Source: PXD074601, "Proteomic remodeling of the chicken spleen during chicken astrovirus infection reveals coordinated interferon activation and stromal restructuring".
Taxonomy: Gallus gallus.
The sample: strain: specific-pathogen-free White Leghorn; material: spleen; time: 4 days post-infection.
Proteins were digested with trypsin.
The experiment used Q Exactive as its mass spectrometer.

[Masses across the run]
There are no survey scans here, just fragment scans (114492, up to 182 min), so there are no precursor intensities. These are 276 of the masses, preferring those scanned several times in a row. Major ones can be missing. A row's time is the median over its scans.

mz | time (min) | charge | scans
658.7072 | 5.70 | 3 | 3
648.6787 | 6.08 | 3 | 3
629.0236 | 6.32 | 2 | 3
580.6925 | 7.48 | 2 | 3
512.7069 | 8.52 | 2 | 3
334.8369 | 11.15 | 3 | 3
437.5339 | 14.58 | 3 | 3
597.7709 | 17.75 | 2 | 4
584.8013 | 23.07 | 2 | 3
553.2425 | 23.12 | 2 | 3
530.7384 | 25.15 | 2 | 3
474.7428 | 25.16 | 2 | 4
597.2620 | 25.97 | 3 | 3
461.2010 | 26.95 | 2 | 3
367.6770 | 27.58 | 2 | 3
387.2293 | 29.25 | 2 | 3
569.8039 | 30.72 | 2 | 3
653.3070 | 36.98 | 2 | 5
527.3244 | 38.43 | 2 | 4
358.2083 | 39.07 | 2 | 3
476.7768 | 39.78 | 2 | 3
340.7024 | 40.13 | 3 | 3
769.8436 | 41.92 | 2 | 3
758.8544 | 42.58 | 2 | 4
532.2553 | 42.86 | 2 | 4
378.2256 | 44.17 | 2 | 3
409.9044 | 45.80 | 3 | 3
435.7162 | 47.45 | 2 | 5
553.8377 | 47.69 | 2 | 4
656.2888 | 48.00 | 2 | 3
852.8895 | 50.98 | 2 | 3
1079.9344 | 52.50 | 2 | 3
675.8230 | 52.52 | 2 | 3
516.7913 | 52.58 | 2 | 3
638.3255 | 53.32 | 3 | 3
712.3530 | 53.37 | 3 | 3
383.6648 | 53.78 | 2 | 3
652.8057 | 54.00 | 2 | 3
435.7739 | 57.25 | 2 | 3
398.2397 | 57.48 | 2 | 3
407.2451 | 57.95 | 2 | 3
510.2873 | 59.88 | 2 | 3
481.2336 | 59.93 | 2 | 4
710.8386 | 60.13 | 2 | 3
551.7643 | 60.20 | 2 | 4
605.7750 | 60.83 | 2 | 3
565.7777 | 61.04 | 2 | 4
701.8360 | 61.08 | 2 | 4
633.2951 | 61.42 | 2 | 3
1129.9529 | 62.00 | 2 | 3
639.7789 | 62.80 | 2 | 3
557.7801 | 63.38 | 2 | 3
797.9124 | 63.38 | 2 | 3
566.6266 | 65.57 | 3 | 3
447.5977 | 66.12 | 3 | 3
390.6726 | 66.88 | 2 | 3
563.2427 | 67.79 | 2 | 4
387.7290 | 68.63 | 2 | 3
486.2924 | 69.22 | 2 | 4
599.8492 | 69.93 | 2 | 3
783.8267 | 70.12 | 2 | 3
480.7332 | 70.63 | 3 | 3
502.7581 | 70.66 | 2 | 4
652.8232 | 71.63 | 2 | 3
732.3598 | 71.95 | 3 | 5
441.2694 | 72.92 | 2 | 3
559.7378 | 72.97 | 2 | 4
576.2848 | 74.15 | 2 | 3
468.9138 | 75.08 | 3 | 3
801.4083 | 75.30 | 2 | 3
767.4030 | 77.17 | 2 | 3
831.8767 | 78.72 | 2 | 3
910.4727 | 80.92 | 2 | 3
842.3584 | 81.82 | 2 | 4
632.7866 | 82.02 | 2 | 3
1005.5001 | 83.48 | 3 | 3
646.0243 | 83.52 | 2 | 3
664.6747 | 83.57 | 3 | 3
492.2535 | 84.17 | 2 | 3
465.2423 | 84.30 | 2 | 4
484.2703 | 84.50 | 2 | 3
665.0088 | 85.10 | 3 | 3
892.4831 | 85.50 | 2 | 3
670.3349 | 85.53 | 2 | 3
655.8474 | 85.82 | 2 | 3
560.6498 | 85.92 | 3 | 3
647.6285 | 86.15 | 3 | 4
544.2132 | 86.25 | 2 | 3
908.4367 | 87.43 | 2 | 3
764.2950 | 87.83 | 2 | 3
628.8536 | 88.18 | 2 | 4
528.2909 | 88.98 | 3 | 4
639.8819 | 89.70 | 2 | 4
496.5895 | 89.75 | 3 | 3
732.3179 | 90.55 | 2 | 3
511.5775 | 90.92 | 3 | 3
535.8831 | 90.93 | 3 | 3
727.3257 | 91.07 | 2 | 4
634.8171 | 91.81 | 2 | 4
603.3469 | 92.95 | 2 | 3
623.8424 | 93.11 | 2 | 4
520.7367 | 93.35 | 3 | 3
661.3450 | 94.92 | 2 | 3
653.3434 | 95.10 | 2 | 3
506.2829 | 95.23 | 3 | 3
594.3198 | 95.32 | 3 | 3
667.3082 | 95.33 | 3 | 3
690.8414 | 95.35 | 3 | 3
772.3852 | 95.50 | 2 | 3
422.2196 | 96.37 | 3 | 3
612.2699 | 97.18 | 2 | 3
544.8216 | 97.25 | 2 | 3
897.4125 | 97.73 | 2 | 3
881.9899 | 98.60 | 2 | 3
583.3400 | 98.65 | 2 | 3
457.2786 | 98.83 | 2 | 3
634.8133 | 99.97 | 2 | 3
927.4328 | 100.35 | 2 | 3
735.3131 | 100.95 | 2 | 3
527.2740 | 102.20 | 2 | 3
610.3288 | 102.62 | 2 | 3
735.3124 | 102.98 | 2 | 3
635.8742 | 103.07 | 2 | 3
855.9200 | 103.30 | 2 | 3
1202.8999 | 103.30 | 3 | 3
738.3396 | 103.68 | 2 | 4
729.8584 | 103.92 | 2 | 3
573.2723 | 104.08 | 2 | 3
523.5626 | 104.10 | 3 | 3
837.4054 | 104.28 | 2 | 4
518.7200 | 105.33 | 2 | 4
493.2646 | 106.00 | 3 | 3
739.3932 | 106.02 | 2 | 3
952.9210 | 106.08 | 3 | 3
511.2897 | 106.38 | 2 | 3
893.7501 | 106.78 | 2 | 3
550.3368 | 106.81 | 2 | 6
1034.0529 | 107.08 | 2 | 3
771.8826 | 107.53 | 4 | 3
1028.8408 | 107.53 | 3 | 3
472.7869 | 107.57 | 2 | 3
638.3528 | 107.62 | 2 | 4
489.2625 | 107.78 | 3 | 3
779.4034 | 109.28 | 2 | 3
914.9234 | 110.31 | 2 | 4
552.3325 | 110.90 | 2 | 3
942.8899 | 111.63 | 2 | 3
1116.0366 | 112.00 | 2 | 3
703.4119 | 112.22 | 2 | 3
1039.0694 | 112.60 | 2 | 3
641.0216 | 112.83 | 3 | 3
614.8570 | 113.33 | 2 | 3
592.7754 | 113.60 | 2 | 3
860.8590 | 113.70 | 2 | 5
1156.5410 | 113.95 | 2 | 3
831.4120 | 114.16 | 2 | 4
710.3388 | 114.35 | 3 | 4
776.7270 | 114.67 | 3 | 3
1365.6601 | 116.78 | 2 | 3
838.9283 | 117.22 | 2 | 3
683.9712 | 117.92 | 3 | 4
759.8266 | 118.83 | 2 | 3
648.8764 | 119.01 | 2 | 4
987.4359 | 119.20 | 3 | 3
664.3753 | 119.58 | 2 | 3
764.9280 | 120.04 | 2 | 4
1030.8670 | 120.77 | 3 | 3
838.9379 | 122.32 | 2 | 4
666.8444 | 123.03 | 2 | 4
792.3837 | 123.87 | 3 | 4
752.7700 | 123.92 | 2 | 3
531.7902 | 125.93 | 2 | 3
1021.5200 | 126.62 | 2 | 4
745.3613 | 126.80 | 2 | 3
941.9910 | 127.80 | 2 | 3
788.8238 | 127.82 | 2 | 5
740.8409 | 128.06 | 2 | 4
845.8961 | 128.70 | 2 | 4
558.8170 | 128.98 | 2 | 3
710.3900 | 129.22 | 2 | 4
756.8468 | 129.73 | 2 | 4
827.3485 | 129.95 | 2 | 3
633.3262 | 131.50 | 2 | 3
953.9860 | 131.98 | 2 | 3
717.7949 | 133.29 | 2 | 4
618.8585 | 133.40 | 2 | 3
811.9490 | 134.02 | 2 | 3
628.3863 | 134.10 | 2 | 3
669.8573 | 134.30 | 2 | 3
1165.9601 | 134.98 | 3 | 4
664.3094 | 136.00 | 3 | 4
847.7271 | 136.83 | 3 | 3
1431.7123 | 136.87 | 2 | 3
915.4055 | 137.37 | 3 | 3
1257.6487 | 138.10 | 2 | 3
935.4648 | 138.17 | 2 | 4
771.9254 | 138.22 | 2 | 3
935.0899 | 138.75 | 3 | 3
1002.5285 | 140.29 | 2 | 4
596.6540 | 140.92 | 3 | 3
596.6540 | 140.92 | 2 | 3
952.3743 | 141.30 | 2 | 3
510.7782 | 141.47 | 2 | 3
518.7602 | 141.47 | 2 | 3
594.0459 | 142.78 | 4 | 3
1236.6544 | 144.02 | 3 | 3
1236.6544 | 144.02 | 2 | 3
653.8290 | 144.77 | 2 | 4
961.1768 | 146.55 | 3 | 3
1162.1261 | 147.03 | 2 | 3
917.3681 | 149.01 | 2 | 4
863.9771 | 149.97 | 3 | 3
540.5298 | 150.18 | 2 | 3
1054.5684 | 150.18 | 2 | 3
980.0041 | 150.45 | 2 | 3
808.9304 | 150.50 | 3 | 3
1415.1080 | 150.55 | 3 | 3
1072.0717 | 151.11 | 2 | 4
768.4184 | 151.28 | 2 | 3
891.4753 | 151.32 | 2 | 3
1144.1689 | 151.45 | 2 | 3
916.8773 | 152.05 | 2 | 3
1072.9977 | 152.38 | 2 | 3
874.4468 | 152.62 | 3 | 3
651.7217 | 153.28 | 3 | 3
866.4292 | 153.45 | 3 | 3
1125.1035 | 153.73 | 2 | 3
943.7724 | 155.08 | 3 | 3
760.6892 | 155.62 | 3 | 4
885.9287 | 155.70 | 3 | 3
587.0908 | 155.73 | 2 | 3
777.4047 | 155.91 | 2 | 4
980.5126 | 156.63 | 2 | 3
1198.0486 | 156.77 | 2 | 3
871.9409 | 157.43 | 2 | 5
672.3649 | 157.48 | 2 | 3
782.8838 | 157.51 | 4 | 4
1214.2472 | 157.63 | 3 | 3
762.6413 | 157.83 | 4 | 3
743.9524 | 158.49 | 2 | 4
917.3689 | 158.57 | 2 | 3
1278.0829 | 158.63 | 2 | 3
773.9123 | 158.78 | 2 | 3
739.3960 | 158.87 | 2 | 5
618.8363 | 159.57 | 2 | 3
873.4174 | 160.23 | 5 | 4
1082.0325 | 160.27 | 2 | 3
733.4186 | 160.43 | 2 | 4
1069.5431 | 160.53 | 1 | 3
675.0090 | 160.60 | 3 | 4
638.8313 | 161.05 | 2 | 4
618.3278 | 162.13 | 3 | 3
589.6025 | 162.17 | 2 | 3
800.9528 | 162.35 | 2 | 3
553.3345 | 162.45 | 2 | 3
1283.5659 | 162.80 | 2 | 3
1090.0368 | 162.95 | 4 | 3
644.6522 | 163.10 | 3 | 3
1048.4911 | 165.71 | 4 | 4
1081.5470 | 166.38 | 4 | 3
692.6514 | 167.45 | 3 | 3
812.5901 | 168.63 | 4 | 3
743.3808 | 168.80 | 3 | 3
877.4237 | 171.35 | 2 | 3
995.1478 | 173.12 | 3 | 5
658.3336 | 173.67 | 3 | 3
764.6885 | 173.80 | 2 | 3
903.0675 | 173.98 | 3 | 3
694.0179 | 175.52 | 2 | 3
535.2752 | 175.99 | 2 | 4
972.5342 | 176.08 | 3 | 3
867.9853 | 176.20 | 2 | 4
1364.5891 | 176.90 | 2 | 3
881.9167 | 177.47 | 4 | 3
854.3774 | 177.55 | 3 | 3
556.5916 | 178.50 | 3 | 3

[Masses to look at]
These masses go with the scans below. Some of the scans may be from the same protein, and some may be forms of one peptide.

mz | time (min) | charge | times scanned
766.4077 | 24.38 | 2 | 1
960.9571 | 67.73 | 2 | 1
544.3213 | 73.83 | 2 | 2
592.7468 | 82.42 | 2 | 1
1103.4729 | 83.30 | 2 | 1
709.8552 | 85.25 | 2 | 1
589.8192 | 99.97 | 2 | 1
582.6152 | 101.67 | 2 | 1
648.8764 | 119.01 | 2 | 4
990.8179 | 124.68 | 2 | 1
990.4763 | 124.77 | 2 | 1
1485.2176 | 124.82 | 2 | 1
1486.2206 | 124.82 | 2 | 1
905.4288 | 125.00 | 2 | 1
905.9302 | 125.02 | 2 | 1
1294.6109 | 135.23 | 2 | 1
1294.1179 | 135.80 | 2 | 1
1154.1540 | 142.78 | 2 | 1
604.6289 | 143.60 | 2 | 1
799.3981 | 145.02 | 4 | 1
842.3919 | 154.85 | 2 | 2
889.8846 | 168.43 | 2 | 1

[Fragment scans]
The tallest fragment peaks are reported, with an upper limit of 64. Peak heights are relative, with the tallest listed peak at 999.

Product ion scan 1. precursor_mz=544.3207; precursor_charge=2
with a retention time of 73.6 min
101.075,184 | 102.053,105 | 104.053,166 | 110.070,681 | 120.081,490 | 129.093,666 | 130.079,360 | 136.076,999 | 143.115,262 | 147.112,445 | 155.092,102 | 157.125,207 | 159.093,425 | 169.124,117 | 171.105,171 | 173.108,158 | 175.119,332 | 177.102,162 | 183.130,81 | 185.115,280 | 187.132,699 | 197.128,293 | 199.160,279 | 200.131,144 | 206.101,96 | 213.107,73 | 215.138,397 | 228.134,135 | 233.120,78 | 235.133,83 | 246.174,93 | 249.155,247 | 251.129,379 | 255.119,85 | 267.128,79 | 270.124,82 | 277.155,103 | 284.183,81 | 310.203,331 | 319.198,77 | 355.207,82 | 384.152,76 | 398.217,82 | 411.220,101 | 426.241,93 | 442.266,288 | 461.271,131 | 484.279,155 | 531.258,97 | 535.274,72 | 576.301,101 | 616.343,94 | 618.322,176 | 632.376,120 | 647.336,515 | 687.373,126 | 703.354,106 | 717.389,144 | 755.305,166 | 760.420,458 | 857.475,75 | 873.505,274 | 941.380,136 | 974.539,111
Ions assigned:
- 147.11: y1
- 461.27: y4
- 576.30: y5
- 647.34: y6
- 760.42: y7
- 873.51: y8
- 974.54: y9
- 215.14: b2
- 197.13: b2-H2O
Potential peptides:
1. LTLLADNTVK	0.99

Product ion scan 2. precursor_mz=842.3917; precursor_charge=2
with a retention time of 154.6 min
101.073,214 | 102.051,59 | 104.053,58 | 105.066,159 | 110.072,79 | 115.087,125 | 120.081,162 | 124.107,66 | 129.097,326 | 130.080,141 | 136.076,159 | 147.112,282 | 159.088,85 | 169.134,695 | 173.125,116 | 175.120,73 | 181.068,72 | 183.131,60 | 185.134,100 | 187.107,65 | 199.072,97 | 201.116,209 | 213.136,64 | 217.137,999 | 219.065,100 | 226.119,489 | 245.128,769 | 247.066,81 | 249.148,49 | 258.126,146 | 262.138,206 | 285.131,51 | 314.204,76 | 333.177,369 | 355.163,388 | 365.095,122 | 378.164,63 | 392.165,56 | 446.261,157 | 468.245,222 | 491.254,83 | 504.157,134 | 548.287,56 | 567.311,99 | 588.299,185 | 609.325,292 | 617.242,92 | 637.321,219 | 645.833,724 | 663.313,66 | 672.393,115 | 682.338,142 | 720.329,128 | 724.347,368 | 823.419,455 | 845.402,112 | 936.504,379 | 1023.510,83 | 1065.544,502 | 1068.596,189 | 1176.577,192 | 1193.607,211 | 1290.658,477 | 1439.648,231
Ions assigned:
- 147.11: y1
- 262.14: y2
- 333.18: y3
- 446.26: y4
- 609.33: y5
- 724.35: y6
- 823.42: y7
- 936.50: y8
- 1065.54: y9
- 1193.61: y10
- 1290.66: y11
- 645.83: y11++
- 1439.65: y12
- 720.33: y12++
- 245.13: b2
- 1176.58: y10-NH3
- 588.30: y10-H2O++
- 637.32: y11-NH3++
- 217.14: a2
- 226.12: PQ internal
- 355.16: PQE internal
- 378.16: VDY internal
- 468.25: PQEI internal
- 504.16: C(mmts)PQE internal
- 567.31: PQEIV internal
- 682.34: PQEIVD internal
- 104.05: M immonium
- 136.08: Y immonium
Potential peptides:
1. LMC(mmts)PQEIVDYIADK	0.99

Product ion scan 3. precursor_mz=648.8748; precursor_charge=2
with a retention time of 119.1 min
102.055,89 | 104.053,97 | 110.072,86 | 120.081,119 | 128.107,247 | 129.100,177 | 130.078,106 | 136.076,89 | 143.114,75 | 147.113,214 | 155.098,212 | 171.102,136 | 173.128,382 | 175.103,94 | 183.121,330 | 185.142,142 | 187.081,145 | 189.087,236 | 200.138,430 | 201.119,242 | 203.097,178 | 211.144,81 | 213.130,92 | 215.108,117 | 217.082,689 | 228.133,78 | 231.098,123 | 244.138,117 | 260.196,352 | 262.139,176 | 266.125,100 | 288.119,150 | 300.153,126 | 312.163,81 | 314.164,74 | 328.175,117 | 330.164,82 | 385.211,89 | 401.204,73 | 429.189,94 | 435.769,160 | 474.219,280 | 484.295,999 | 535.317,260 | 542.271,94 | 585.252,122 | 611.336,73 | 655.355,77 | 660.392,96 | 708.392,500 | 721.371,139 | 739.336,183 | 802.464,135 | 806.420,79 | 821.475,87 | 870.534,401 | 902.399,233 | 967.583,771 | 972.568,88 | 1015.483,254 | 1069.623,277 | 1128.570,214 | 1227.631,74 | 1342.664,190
Ions assigned:
- 147.11: y1
- 260.20: y2
- 660.39: y6
- 870.53: y8
- 435.77: y8++
- 967.58: y9
- 484.30: y9++
- 217.08: b2
- 330.16: b3
- 189.09: a2
- 300.15: LAD internal
- 401.20: TLAD internal
- 611.34: PLTLAD internal
- 102.06: E immonium
Potential peptides:
1. SELPPLTLADIK	0.99

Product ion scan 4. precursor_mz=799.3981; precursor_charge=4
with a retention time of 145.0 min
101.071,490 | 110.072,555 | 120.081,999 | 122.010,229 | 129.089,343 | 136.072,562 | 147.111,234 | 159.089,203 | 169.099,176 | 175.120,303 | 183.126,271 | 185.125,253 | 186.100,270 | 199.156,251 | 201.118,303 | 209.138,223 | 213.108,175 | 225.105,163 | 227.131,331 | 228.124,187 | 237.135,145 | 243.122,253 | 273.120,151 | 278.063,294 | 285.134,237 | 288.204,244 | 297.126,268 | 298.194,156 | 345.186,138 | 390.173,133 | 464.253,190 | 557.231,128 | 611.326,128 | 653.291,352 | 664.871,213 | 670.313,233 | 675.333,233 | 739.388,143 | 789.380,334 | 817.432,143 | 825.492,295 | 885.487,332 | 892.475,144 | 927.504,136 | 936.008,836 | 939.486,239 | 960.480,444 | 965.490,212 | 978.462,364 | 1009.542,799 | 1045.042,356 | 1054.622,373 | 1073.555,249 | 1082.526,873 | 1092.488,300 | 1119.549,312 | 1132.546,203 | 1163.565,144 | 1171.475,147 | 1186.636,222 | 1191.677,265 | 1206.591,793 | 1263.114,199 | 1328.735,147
Ions assigned:
- 175.12: y1
- 1054.62: y10
- 1191.68: y11
- 1328.74: y12
- 664.87: y12++
- 885.49: y16++
- 936.01: y17++
- 1009.54: y18++
- 1119.55: y20++
- 1206.59: y22++
- 1263.11: y23++
- 557.23: b5
- 670.31: b6
- 927.50: y17-NH3++
- 653.29: b6-NH3
- 101.07: a1
- 110.07: H immonium
- 120.08: F immonium
Potential peptides:
1. QGQENILSSC(mmts)AFTEQALHHGTAPEVLLVR	0.90

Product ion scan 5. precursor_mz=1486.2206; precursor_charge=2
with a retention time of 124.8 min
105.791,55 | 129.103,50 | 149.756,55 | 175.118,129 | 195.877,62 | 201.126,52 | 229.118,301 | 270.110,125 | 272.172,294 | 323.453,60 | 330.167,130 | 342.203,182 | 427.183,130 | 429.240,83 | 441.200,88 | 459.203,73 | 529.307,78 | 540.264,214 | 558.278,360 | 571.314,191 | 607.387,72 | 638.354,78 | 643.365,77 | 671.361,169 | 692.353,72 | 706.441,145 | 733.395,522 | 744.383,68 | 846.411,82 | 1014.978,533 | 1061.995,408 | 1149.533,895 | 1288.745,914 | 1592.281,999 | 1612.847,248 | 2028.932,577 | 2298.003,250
Ions assigned:
- 175.12: y1
- 272.17: y2
- 529.31: y4
- 733.40: y6
- 2028.93: y18
- 1014.98: y18++
- 1149.53: y21++
- 229.12: b2
- 342.20: b3
- 429.24: b4
- 558.28: b5
- 671.36: b6
- 540.26: b5-H2O
- 201.13: a2
- 643.37: a6
- 270.11: PGD internal
- 330.17: ELS internal
Potential peptides:
1. VELSEIPGDPGSDYINASYIDGFKEPR picked at isotope +3	0.90

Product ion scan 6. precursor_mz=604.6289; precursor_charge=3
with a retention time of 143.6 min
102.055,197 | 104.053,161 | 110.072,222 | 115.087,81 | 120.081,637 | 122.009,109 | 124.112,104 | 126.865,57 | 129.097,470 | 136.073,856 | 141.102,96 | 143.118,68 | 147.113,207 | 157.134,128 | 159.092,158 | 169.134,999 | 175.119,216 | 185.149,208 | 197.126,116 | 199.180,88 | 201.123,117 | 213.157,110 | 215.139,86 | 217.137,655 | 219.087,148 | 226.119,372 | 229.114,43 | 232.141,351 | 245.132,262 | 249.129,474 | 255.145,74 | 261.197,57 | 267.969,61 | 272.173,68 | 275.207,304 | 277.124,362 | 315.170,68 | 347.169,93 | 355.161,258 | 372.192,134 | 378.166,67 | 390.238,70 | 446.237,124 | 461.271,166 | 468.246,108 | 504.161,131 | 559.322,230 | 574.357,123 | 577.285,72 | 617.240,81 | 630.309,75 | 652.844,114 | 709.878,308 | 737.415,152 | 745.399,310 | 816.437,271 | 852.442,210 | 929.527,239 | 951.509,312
Against scan 2, the neutral mass is about 128.10 Da heavier. Recurring here: that scan's b2 and y1. Shifted by that mass: scan 2's y2 to 390.24 (y3 here), y3 to 461.27 (y4 here), y4 to 574.36 (y5 here), y5 to 737.42 (y6 here), y6 to 852.44 (y7 here).
Ions assigned:
- 147.11: y1
- 275.21: y2
- 390.24: y3
- 461.27: y4
- 574.36: y5
- 737.42: y6
- 852.44: y7
- 951.51: y8
- 709.88: y12++
- 245.13: b2
- 652.84: y11-NH3++
- 217.14: a2
- 355.16: PQE internal
- 378.17: VDY internal
- 468.25: PQEI internal
- 504.16: C(mmts)PQE internal
- 102.06: E immonium
- 104.05: M immonium
Potential peptides:
1. LMC(mmts)PQEIVDYIADKK	0.99

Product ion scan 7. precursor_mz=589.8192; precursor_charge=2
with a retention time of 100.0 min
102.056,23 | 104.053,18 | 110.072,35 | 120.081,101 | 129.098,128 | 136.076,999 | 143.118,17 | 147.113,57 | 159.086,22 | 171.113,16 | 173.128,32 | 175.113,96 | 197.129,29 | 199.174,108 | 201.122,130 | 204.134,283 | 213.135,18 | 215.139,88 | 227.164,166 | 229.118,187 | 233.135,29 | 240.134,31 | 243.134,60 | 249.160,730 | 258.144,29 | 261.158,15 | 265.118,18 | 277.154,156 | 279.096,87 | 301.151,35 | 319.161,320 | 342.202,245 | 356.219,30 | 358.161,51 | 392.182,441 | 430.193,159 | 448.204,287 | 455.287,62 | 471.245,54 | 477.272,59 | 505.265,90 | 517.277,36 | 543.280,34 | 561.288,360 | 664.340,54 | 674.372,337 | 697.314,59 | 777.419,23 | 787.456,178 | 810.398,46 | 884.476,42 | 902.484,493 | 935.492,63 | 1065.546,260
Ions assigned:
- 147.11: y1
- 204.13: y2
- 319.16: y3
- 448.20: y4
- 561.29: y5
- 674.37: y6
- 787.46: y7
- 902.48: y8
- 1065.55: y9
- 277.15: b2
- 392.18: b3
- 505.27: b4
- 301.15: y3-H2O
- 430.19: y4-H2O
- 543.28: y5-H2O
- 884.48: y8-H2O
- 249.16: a2
- 477.27: a4
- 201.12: DI-CO internal
- 215.14: LE-CO internal
- 229.12: DI internal
- 243.13: LE internal
- 279.10: YD internal
- 342.20: DIL internal
- 356.22: LLE internal
- 358.16: LED internal
- 455.29: DILL internal
- 471.25: LLED internal
- 102.06: E immonium
- 136.08: Y immonium
Potential peptides:
1. IYDILLEDGK	0.99

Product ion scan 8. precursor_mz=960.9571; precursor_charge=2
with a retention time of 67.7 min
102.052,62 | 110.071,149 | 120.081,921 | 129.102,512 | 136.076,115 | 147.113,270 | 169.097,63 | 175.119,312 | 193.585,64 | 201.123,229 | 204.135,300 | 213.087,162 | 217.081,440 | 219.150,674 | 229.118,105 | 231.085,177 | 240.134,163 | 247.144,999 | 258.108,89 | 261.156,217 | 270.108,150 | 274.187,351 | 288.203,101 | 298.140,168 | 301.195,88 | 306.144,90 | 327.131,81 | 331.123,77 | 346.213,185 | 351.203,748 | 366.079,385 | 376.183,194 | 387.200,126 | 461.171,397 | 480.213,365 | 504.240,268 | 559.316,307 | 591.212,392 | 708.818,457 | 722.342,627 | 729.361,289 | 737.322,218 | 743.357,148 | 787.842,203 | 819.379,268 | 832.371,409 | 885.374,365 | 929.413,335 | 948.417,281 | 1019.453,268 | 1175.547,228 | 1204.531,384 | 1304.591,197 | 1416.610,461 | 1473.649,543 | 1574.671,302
Ions assigned:
- 147.11: y1
- 261.16: y2
- 376.18: y3
- 504.24: y4
- 819.38: y7
- 948.42: y8
- 1019.45: y9
- 1204.53: y12
- 1416.61: y14
- 708.82: y14++
- 1473.65: y15
- 737.32: y15++
- 1574.67: y16
- 787.84: y16++
- 247.14: b2
- 346.21: b3
- 129.10: y1-H2O
- 219.15: a2
- 201.12: VT internal
- 213.09: PD internal
- 217.08: ES internal
- 229.12: EV internal
- 270.11: GPD internal
- 327.13: GPDG internal
- 120.08: F immonium
Potential peptides:
1. FVVTGPDGGAAESEVQDNK picked at isotope +1	0.99

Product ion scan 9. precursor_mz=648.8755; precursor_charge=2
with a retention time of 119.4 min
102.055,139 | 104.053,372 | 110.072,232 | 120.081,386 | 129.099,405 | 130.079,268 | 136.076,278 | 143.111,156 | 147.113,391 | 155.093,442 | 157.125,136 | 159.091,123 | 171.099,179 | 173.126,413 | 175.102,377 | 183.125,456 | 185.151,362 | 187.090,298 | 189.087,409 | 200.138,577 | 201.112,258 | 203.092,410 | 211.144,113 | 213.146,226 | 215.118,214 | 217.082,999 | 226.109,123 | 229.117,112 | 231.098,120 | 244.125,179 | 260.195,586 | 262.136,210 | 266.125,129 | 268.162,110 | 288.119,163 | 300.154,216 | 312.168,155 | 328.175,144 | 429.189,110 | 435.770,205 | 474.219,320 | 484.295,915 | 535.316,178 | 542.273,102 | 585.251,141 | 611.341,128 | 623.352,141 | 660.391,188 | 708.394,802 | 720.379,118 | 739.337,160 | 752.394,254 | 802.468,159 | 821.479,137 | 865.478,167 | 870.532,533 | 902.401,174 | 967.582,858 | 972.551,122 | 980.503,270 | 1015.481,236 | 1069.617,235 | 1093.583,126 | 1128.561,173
Same precursor as scan 3 and at about the same time. Recurring here: that scan's b2, y1, y2, y6, y8, y8++, y9 and y9++.
Ions assigned:
- 147.11: y1
- 260.20: y2
- 660.39: y6
- 870.53: y8
- 435.77: y8++
- 967.58: y9
- 484.30: y9++
- 217.08: b2
- 189.09: a2
- 300.15: LAD internal
- 611.34: PLTLAD internal
- 102.06: E immonium
Potential peptides:
1. SELPPLTLADIK	0.99

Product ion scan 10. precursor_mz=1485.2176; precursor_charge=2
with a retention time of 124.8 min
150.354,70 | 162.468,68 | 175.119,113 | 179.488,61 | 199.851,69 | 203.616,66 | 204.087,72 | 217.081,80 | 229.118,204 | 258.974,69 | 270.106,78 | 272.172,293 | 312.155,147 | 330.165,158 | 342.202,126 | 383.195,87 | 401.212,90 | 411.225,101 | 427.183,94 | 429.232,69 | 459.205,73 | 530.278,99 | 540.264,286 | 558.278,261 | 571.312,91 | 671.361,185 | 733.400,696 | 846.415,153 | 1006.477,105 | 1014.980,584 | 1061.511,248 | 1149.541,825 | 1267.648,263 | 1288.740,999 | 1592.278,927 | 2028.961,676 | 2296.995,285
Ions assigned:
- 175.12: y1
- 272.17: y2
- 401.21: y3
- 733.40: y6
- 2028.96: y18
- 1014.98: y18++
- 1149.54: y21++
- 229.12: b2
- 342.20: b3
- 429.23: b4
- 558.28: b5
- 671.36: b6
- 1006.48: y18-NH3++
- 411.23: b4-H2O
- 540.26: b5-H2O
- 217.08: SE internal
- 270.11: PGD internal
- 312.16: ELS-H2O internal
- 330.17: ELS internal
- 383.20: IPGD internal
- 459.21: ELSE internal
Potential peptides:
1. VELSEIPGDPGSDYINASYIDGFKEPR picked at isotope +1	0.90

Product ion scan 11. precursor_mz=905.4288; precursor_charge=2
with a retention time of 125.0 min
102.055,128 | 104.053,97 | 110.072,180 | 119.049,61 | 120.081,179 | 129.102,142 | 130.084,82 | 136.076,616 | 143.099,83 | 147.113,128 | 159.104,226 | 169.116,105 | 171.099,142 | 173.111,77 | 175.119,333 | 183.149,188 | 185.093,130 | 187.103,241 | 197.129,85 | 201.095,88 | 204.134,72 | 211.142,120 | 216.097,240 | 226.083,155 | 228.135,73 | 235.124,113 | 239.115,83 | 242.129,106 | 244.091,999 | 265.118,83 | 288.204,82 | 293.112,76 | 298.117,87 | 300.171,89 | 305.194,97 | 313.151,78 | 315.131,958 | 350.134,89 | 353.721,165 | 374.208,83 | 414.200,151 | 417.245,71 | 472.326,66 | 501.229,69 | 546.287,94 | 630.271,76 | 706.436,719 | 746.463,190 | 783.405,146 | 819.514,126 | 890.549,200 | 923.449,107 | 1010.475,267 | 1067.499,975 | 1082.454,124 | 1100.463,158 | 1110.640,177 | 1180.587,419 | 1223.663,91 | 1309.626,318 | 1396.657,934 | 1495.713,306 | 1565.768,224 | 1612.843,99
Ions assigned:
- 175.12: y1
- 417.25: y3
- 546.29: y4
- 923.45: y7
- 1010.48: y8
- 1067.50: y9
- 1180.59: y10
- 1309.63: y11
- 1396.66: y12
- 1495.71: y13
- 244.09: b2
- 315.13: b3
- 414.20: b4
- 501.23: b5
- 630.27: b6
- 226.08: b2-H2O
- 216.10: a2
- 102.06: E immonium
- 120.08: F immonium
Potential peptides:
1. NEAVSEIGSTFEELER	0.99

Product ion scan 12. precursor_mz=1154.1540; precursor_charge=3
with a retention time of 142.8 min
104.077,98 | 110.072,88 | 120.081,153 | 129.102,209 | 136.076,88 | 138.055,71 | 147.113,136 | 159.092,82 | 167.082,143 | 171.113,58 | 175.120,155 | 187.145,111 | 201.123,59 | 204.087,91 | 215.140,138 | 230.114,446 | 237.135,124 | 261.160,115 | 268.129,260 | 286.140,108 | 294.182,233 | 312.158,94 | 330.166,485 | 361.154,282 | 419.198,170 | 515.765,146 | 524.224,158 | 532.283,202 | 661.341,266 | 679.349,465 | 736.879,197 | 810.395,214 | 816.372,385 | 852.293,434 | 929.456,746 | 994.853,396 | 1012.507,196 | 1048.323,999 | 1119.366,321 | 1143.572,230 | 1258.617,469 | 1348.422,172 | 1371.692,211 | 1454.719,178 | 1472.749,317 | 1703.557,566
Ions assigned:
- 147.11: y1
- 294.18: y2
- 1048.32: y8
- 1119.37: y9
- 1348.42: y11
- 1703.56: y14
- 852.29: y14++
- 994.85: y17++
- 816.37: b7
- 929.46: b8
- 1258.62: b11
- 1371.69: b12
- 1472.75: b13
- 736.88: b13++
- 129.10: y1-H2O
- 1012.51: b9-H2O
- 1454.72: b13-H2O
- 187.15: IT-CO internal
- 215.14: IT internal
- 268.13: TPS-H2O internal
- 286.14: TPS internal
- 312.16: TID-H2O internal
- 330.17: TID internal
- 120.08: F immonium
Potential peptides:
1. KDQESDLITIDLTPSTPEENDAPEC(mmts)C(mmts)DDFK	0.90

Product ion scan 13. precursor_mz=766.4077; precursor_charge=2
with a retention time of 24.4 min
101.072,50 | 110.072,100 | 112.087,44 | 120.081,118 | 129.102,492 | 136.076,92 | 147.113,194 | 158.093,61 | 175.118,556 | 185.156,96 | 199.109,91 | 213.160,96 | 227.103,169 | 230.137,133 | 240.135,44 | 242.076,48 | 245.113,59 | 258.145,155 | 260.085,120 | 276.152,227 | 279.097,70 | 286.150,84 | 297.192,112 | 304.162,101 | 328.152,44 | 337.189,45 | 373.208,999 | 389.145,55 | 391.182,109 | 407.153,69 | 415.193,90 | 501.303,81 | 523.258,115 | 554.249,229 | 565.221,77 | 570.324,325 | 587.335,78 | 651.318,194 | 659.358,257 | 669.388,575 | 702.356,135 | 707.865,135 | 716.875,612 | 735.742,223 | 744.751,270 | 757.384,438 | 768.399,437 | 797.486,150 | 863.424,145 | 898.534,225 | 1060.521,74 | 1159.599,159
Ions assigned:
- 147.11: y1
- 276.15: y2
- 373.21: y3
- 501.30: y4
- 669.39: y6
- 797.49: y7
- 898.53: y8
- 587.34: y10++
- 659.36: y12++
- 716.88: y13++
- 863.42: b8
- 1159.60: b11
- 129.10: y1-H2O
- 258.15: y2-H2O
- 707.87: y13-H2O++
- 199.11: PE-CO internal
- 227.10: PE internal
- 242.08: N(deam)GS-H2O internal
- 260.09: N(deam)GS internal
- 297.19: KPA internal
- 407.15: N(deam)GSF internal
- 101.07: Q immonium
- 120.08: F immonium
Potential peptides:
1. VN(deam)GSFQTKPAKPEK	0.99

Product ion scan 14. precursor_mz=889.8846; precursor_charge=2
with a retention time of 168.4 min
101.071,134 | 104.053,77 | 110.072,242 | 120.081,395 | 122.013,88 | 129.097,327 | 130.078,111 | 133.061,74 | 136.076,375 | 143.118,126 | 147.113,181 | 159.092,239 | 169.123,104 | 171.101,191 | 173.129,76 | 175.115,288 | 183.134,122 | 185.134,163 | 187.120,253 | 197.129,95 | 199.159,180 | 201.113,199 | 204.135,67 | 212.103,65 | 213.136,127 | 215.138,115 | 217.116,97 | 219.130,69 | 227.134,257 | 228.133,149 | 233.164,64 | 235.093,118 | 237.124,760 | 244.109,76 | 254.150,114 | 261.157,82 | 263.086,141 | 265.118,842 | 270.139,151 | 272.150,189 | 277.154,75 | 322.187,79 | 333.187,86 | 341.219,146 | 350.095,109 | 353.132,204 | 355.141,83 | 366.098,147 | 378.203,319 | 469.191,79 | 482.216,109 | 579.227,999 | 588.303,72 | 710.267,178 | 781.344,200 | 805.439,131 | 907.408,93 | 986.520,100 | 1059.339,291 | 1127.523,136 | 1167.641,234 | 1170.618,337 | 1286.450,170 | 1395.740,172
Ions assigned: no ion series assigned
Potential peptides: no peptide assigned

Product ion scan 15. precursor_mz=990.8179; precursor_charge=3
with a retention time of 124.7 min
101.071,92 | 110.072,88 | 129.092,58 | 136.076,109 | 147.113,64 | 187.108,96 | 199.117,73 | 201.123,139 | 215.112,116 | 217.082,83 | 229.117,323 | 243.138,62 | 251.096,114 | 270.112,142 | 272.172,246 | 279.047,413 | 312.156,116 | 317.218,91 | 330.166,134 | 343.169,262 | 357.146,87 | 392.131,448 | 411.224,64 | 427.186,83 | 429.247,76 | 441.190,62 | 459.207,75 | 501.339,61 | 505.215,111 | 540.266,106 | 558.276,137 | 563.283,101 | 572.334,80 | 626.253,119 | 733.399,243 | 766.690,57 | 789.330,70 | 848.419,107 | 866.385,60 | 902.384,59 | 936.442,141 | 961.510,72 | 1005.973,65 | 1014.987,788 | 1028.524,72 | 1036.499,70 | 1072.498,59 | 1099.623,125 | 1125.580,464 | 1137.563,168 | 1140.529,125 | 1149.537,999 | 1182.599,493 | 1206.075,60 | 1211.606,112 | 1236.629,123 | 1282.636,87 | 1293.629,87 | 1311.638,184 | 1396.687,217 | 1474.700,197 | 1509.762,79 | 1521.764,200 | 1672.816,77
Ions assigned:
- 272.17: y2
- 733.40: y6
- 848.42: y7
- 961.51: y8
- 1211.61: y10
- 1282.64: y11
- 1396.69: y12
- 1509.76: y13
- 1672.82: y14
- 1014.99: y18++
- 1072.50: y19++
- 1149.54: y21++
- 1206.08: y22++
- 229.12: b2
- 558.28: b5
- 1005.97: y18-H2O++
- 1140.53: y21-H2O++
- 411.22: b4-H2O
- 540.27: b5-H2O
- 201.12: a2
- 217.08: SE internal
- 312.16: ELS-H2O internal
- 330.17: ELS internal
- 459.21: ELSE internal
- 136.08: Y immonium
Potential peptides:
1. VELSEIPGDPGSDYINASYIDGFKEPR picked at isotope +2	0.99

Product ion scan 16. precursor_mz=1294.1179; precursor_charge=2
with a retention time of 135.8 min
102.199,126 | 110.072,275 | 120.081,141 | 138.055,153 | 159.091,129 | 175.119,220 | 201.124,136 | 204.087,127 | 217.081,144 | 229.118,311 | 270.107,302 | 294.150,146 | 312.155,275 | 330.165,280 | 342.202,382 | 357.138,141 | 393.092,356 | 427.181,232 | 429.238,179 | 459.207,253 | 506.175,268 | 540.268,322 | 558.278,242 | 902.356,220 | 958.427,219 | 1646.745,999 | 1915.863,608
Ions assigned:
- 1646.75: y15
- 1915.86: y18
- 958.43: y18++
- 229.12: b2
- 342.20: b3
- 429.24: b4
- 558.28: b5
- 540.27: b5-H2O
- 201.12: a2
- 217.08: SE internal
- 270.11: PGD internal
- 312.16: ELS-H2O internal
- 330.17: ELS internal
- 357.14: DPGS internal
- 459.21: ELSE internal
- 120.08: F immonium
Potential peptides:
1. VELSEIPGDPGSDYINASYIDGFK picked at isotope +1	0.90

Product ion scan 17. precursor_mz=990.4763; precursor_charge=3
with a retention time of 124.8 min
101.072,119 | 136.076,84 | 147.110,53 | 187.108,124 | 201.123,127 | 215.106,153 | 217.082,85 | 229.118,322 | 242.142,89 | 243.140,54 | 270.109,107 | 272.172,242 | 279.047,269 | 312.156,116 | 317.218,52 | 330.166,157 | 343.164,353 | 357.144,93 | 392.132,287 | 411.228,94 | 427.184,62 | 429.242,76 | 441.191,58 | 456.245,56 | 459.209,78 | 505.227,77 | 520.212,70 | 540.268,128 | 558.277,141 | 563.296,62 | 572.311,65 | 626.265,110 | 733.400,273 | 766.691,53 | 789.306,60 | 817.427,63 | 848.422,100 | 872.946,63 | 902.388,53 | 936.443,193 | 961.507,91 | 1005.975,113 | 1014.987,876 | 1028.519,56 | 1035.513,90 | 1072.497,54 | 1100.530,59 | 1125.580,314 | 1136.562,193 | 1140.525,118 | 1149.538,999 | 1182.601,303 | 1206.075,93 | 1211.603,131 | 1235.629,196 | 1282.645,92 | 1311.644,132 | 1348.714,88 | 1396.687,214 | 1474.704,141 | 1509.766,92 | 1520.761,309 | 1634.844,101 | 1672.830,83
Ions assigned:
- 272.17: y2
- 733.40: y6
- 848.42: y7
- 961.51: y8
- 1211.60: y10
- 1282.65: y11
- 1396.69: y12
- 1509.77: y13
- 1672.83: y14
- 1014.99: y18++
- 1072.50: y19++
- 1149.54: y21++
- 1206.08: y22++
- 229.12: b2
- 558.28: b5
- 1005.98: y18-H2O++
- 1140.53: y21-H2O++
- 411.23: b4-H2O
- 540.27: b5-H2O
- 201.12: a2
- 217.08: SE internal
- 270.11: PGD internal
- 312.16: ELS-H2O internal
- 330.17: ELS internal
- 357.14: DPGS internal
- 459.21: ELSE internal
- 136.08: Y immonium
Potential peptides:
1. VELSEIPGDPGSDYINASYIDGFKEPR picked at isotope +1	0.99

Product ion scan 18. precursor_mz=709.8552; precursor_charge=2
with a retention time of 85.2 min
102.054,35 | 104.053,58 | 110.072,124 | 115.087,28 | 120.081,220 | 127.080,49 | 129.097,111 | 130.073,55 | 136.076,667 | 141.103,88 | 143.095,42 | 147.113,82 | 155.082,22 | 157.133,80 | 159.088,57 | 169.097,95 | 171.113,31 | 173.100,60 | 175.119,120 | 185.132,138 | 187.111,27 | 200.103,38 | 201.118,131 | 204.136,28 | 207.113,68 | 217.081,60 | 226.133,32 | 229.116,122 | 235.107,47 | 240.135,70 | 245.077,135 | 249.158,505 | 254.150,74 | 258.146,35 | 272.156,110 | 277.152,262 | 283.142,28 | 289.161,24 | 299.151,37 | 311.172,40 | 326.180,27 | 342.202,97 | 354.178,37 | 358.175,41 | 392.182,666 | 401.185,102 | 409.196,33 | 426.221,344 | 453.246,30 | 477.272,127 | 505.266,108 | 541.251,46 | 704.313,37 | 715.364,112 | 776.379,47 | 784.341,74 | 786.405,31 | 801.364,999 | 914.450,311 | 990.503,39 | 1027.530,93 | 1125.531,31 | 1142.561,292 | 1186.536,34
Ions assigned:
- 175.12: y1
- 289.16: y2
- 426.22: y3
- 541.25: y4
- 704.31: y5
- 801.36: y6
- 401.19: y6++
- 914.45: y7
- 1027.53: y8
- 1142.56: y9
- 277.15: b2
- 392.18: b3
- 505.27: b4
- 409.20: y3-NH3
- 784.34: y6-NH3
- 1125.53: y9-NH3
- 249.16: a2
- 477.27: a4
- 229.12: ID internal
- 342.20: IDI internal
- 110.07: H immonium
- 136.08: Y immonium
Potential peptides:
1. YIDILPYDHNR	0.99

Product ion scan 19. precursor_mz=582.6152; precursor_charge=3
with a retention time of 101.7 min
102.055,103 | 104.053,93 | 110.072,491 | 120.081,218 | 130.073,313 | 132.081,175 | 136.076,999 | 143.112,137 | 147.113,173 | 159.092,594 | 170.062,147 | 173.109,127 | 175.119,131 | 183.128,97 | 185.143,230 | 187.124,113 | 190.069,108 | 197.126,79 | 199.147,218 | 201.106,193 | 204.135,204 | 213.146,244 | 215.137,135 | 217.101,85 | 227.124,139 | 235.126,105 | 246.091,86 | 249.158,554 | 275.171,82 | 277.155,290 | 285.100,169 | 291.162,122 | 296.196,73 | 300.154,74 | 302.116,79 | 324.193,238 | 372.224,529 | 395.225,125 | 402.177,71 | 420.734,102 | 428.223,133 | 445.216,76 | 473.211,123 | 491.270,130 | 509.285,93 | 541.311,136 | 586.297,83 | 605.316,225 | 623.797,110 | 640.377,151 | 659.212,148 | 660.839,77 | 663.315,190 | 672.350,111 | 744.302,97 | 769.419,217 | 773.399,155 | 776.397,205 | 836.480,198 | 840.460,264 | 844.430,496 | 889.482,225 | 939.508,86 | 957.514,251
Ions assigned:
- 147.11: y1
- 204.14: y2
- 275.17: y3
- 372.22: y4
- 509.29: y5
- 672.35: y6
- 773.40: y7
- 844.43: y8
- 957.51: y9
- 302.12: b2
- 939.51: y9-H2O
- 659.21: b5-NH3
- 402.18: TYH internal
- 102.06: E immonium
- 104.05: M immonium
- 110.07: H immonium
- 136.08: Y immonium
- 159.09: W immonium
Potential peptides:
1. WDEMNIIATYHPAGK	0.99

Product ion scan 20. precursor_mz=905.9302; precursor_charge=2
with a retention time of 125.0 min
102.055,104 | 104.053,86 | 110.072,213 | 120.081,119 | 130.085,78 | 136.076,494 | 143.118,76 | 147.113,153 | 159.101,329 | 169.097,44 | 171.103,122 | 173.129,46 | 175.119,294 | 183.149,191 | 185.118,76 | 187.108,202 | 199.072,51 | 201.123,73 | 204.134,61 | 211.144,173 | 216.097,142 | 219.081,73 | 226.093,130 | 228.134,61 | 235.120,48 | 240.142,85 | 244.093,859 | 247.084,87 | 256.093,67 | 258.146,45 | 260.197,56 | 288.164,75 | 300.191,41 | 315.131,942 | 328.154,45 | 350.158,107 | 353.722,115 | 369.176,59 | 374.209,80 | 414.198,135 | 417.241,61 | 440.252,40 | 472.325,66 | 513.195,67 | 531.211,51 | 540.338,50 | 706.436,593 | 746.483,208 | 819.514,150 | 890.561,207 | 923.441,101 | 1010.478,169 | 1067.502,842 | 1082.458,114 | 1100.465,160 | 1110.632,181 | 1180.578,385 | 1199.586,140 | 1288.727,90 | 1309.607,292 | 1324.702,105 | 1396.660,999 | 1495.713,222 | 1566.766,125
Ions assigned:
- 175.12: y1
- 417.24: y3
- 923.44: y7
- 1010.48: y8
- 1067.50: y9
- 1180.58: y10
- 1396.66: y12
- 1495.71: y13
- 1566.77: y14
- 244.09: b2
- 315.13: b3
- 414.20: b4
- 216.10: a2
- 169.10: VS-H2O internal
- 187.11: VS internal
- 258.15: AVS internal
- 102.06: E immonium
- 120.08: F immonium
Potential peptides:
1. NEAVSEIGSTFEELER picked at isotope +1	0.99

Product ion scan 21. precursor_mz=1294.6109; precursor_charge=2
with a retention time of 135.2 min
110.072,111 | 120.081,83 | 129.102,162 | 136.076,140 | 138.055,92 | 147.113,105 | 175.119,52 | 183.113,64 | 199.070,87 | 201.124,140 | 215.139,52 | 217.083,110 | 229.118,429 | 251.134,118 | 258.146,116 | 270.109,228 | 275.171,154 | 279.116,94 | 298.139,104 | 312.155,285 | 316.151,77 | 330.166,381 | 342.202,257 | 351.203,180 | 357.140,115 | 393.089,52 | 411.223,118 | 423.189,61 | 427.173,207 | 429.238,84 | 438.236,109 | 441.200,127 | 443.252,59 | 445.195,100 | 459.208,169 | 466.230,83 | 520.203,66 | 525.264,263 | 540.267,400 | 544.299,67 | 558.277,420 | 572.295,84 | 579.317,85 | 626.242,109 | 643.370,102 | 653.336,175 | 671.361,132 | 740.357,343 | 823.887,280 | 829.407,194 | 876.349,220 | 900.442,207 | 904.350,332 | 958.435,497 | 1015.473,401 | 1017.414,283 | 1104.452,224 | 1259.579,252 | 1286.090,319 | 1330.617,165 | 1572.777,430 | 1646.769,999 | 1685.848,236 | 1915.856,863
Ions assigned:
- 147.11: y1
- 351.20: y3
- 466.23: y4
- 579.32: y5
- 829.41: y7
- 900.44: y8
- 1646.77: y15
- 823.89: y15++
- 1915.86: y18
- 958.44: y18++
- 229.12: b2
- 342.20: b3
- 429.24: b4
- 558.28: b5
- 671.36: b6
- 129.10: y1-H2O
- 411.22: b4-H2O
- 540.27: b5-H2O
- 201.12: a2
- 643.37: a6
- 199.07: SE-H2O internal
- 217.08: SE internal
- 270.11: PGD internal
- 312.16: ELS-H2O internal
- 330.17: ELS internal
- 357.14: DPGS internal
- 443.25: LSEI internal
- 459.21: ELSE internal
- 520.20: PGSDY internal
- 120.08: F immonium
- 136.08: Y immonium
Potential peptides:
1. VELSEIPGDPGSDYINASYIDGFK picked at isotope +2	0.90

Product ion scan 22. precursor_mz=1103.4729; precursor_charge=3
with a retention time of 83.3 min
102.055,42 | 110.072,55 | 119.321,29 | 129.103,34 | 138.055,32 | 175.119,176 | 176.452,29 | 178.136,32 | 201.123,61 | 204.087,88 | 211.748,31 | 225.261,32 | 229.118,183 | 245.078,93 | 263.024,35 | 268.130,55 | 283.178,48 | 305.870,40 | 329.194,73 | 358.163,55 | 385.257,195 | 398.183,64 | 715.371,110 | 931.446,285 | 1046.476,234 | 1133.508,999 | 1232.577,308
Ions assigned:
- 175.12: y1
- 385.26: y3
- 715.37: y6
- 931.45: y8
- 1046.48: y9
- 1133.51: y10
- 1232.58: y11
- 229.12: b2
- 358.16: b3
- 201.12: a2
- 245.08: DE internal
- 398.18: PYH internal
- 102.06: E immonium
- 110.07: H immonium
Potential peptides:
1. IDEPSTPYHSMVGDDDEDAVSDSESNEPLR picked at isotope +2	0.90

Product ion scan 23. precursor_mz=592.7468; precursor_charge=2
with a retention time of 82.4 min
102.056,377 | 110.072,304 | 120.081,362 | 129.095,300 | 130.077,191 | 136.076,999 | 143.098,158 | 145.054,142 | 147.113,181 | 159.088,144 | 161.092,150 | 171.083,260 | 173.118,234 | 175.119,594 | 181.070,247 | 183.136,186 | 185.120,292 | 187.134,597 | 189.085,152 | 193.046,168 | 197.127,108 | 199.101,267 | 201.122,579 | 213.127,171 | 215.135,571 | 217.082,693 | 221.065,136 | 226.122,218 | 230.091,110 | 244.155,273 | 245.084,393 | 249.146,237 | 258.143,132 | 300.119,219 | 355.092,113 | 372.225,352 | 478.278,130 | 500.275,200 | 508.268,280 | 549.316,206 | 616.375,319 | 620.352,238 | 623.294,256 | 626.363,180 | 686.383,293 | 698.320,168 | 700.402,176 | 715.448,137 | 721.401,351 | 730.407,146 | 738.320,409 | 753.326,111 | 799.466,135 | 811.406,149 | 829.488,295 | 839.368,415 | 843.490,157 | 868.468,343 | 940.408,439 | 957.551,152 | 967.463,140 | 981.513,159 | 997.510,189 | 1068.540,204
Ions assigned:
- 175.12: y1
- 508.27: y3
- 623.29: y4
- 738.32: y5
- 839.37: y6
- 940.41: y7
- 217.08: a2
- 102.06: E immonium
- 120.08: F immonium
Potential peptides:
1. DETTDDFWR	0.99
Further peaks fit a co-eluting peptide: TSEFTAAFVGR [z=2] - b2 189.09, y4 478.28, y5 549.32, y6 620.35, y7 721.40, y8 868.47, y9 997.51

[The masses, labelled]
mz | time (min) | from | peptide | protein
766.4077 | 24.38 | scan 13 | VN(deam)GSFQTKPAKPEK | PTPRC
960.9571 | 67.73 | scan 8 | FVVTGPDGGAAESEVQDNK picked at isotope +1 | TRIM3
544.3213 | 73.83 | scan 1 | LTLLADNTVK | PTPRC
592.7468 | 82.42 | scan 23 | DETTDDFWR | PTPRC
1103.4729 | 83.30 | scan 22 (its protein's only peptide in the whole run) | IDEPSTPYHSMVGDDDEDAVSDSESNEPLR picked at isotope +2 | PPP1R2 (rests on one peptide)
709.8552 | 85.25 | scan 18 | YIDILPYDHNR | PTPRC
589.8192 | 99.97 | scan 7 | IYDILLEDGK | PTPRC
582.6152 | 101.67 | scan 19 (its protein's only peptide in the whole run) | WDEMNIIATYHPAGK | PPP1R2 (rests on one peptide)
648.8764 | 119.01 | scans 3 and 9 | SELPPLTLADIK | NDUFAB1
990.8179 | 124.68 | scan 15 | VELSEIPGDPGSDYINASYIDGFKEPR picked at isotope +2 | PTPRC
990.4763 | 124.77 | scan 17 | VELSEIPGDPGSDYINASYIDGFKEPR picked at isotope +1 | PTPRC
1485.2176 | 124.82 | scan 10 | VELSEIPGDPGSDYINASYIDGFKEPR picked at isotope +1 | PTPRC
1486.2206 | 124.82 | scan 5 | VELSEIPGDPGSDYINASYIDGFKEPR picked at isotope +3 | PTPRC
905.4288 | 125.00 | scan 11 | NEAVSEIGSTFEELER | TRIM3
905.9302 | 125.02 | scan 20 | NEAVSEIGSTFEELER picked at isotope +1 | TRIM3
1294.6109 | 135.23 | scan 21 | VELSEIPGDPGSDYINASYIDGFK picked at isotope +2 | PTPRC
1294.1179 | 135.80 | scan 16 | VELSEIPGDPGSDYINASYIDGFK picked at isotope +1 | PTPRC
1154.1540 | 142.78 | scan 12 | KDQESDLITIDLTPSTPEENDAPEC(mmts)C(mmts)DDFK | a variant or close relative of PTPRC
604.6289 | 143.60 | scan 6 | LMC(mmts)PQEIVDYIADKK | NDUFAB1
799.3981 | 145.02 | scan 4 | QGQENILSSC(mmts)AFTEQALHHGTAPEVLLVR | TRIM3
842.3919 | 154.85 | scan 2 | LMC(mmts)PQEIVDYIADK | NDUFAB1
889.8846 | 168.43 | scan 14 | unknown | -

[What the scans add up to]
- Scans 1, 5, 7, 10, 12, 13, 15, 16, 17, 18, 21 and 23: 8 peptides of Receptor-type tyrosine-protein phosphatase C (PTPRC, A0A8V0YFC8) or of its close relatives.
- Scans 2, 3, 6 and 9: 3 peptides of Acyl carrier protein (NDUFAB1, E1C4C0). These scans cover residues 63-74 and 132-146 of its 150 residues.
- Scans 4, 8, 11 and 20: 3 peptides of RING-type E3 ubiquitin transferase (TRIM3, A0A8V0X2Y8). These scans cover residues 316-331, 364-392 and 485-503 of its 862 residues.
- Scans 19 and 22: 2 peptides of Protein phosphatase 1 regulatory inhibitor subunit 2 (PPP1R2, Q5F327). These scans cover residues 59-73 and 80-109 of its 237 residues.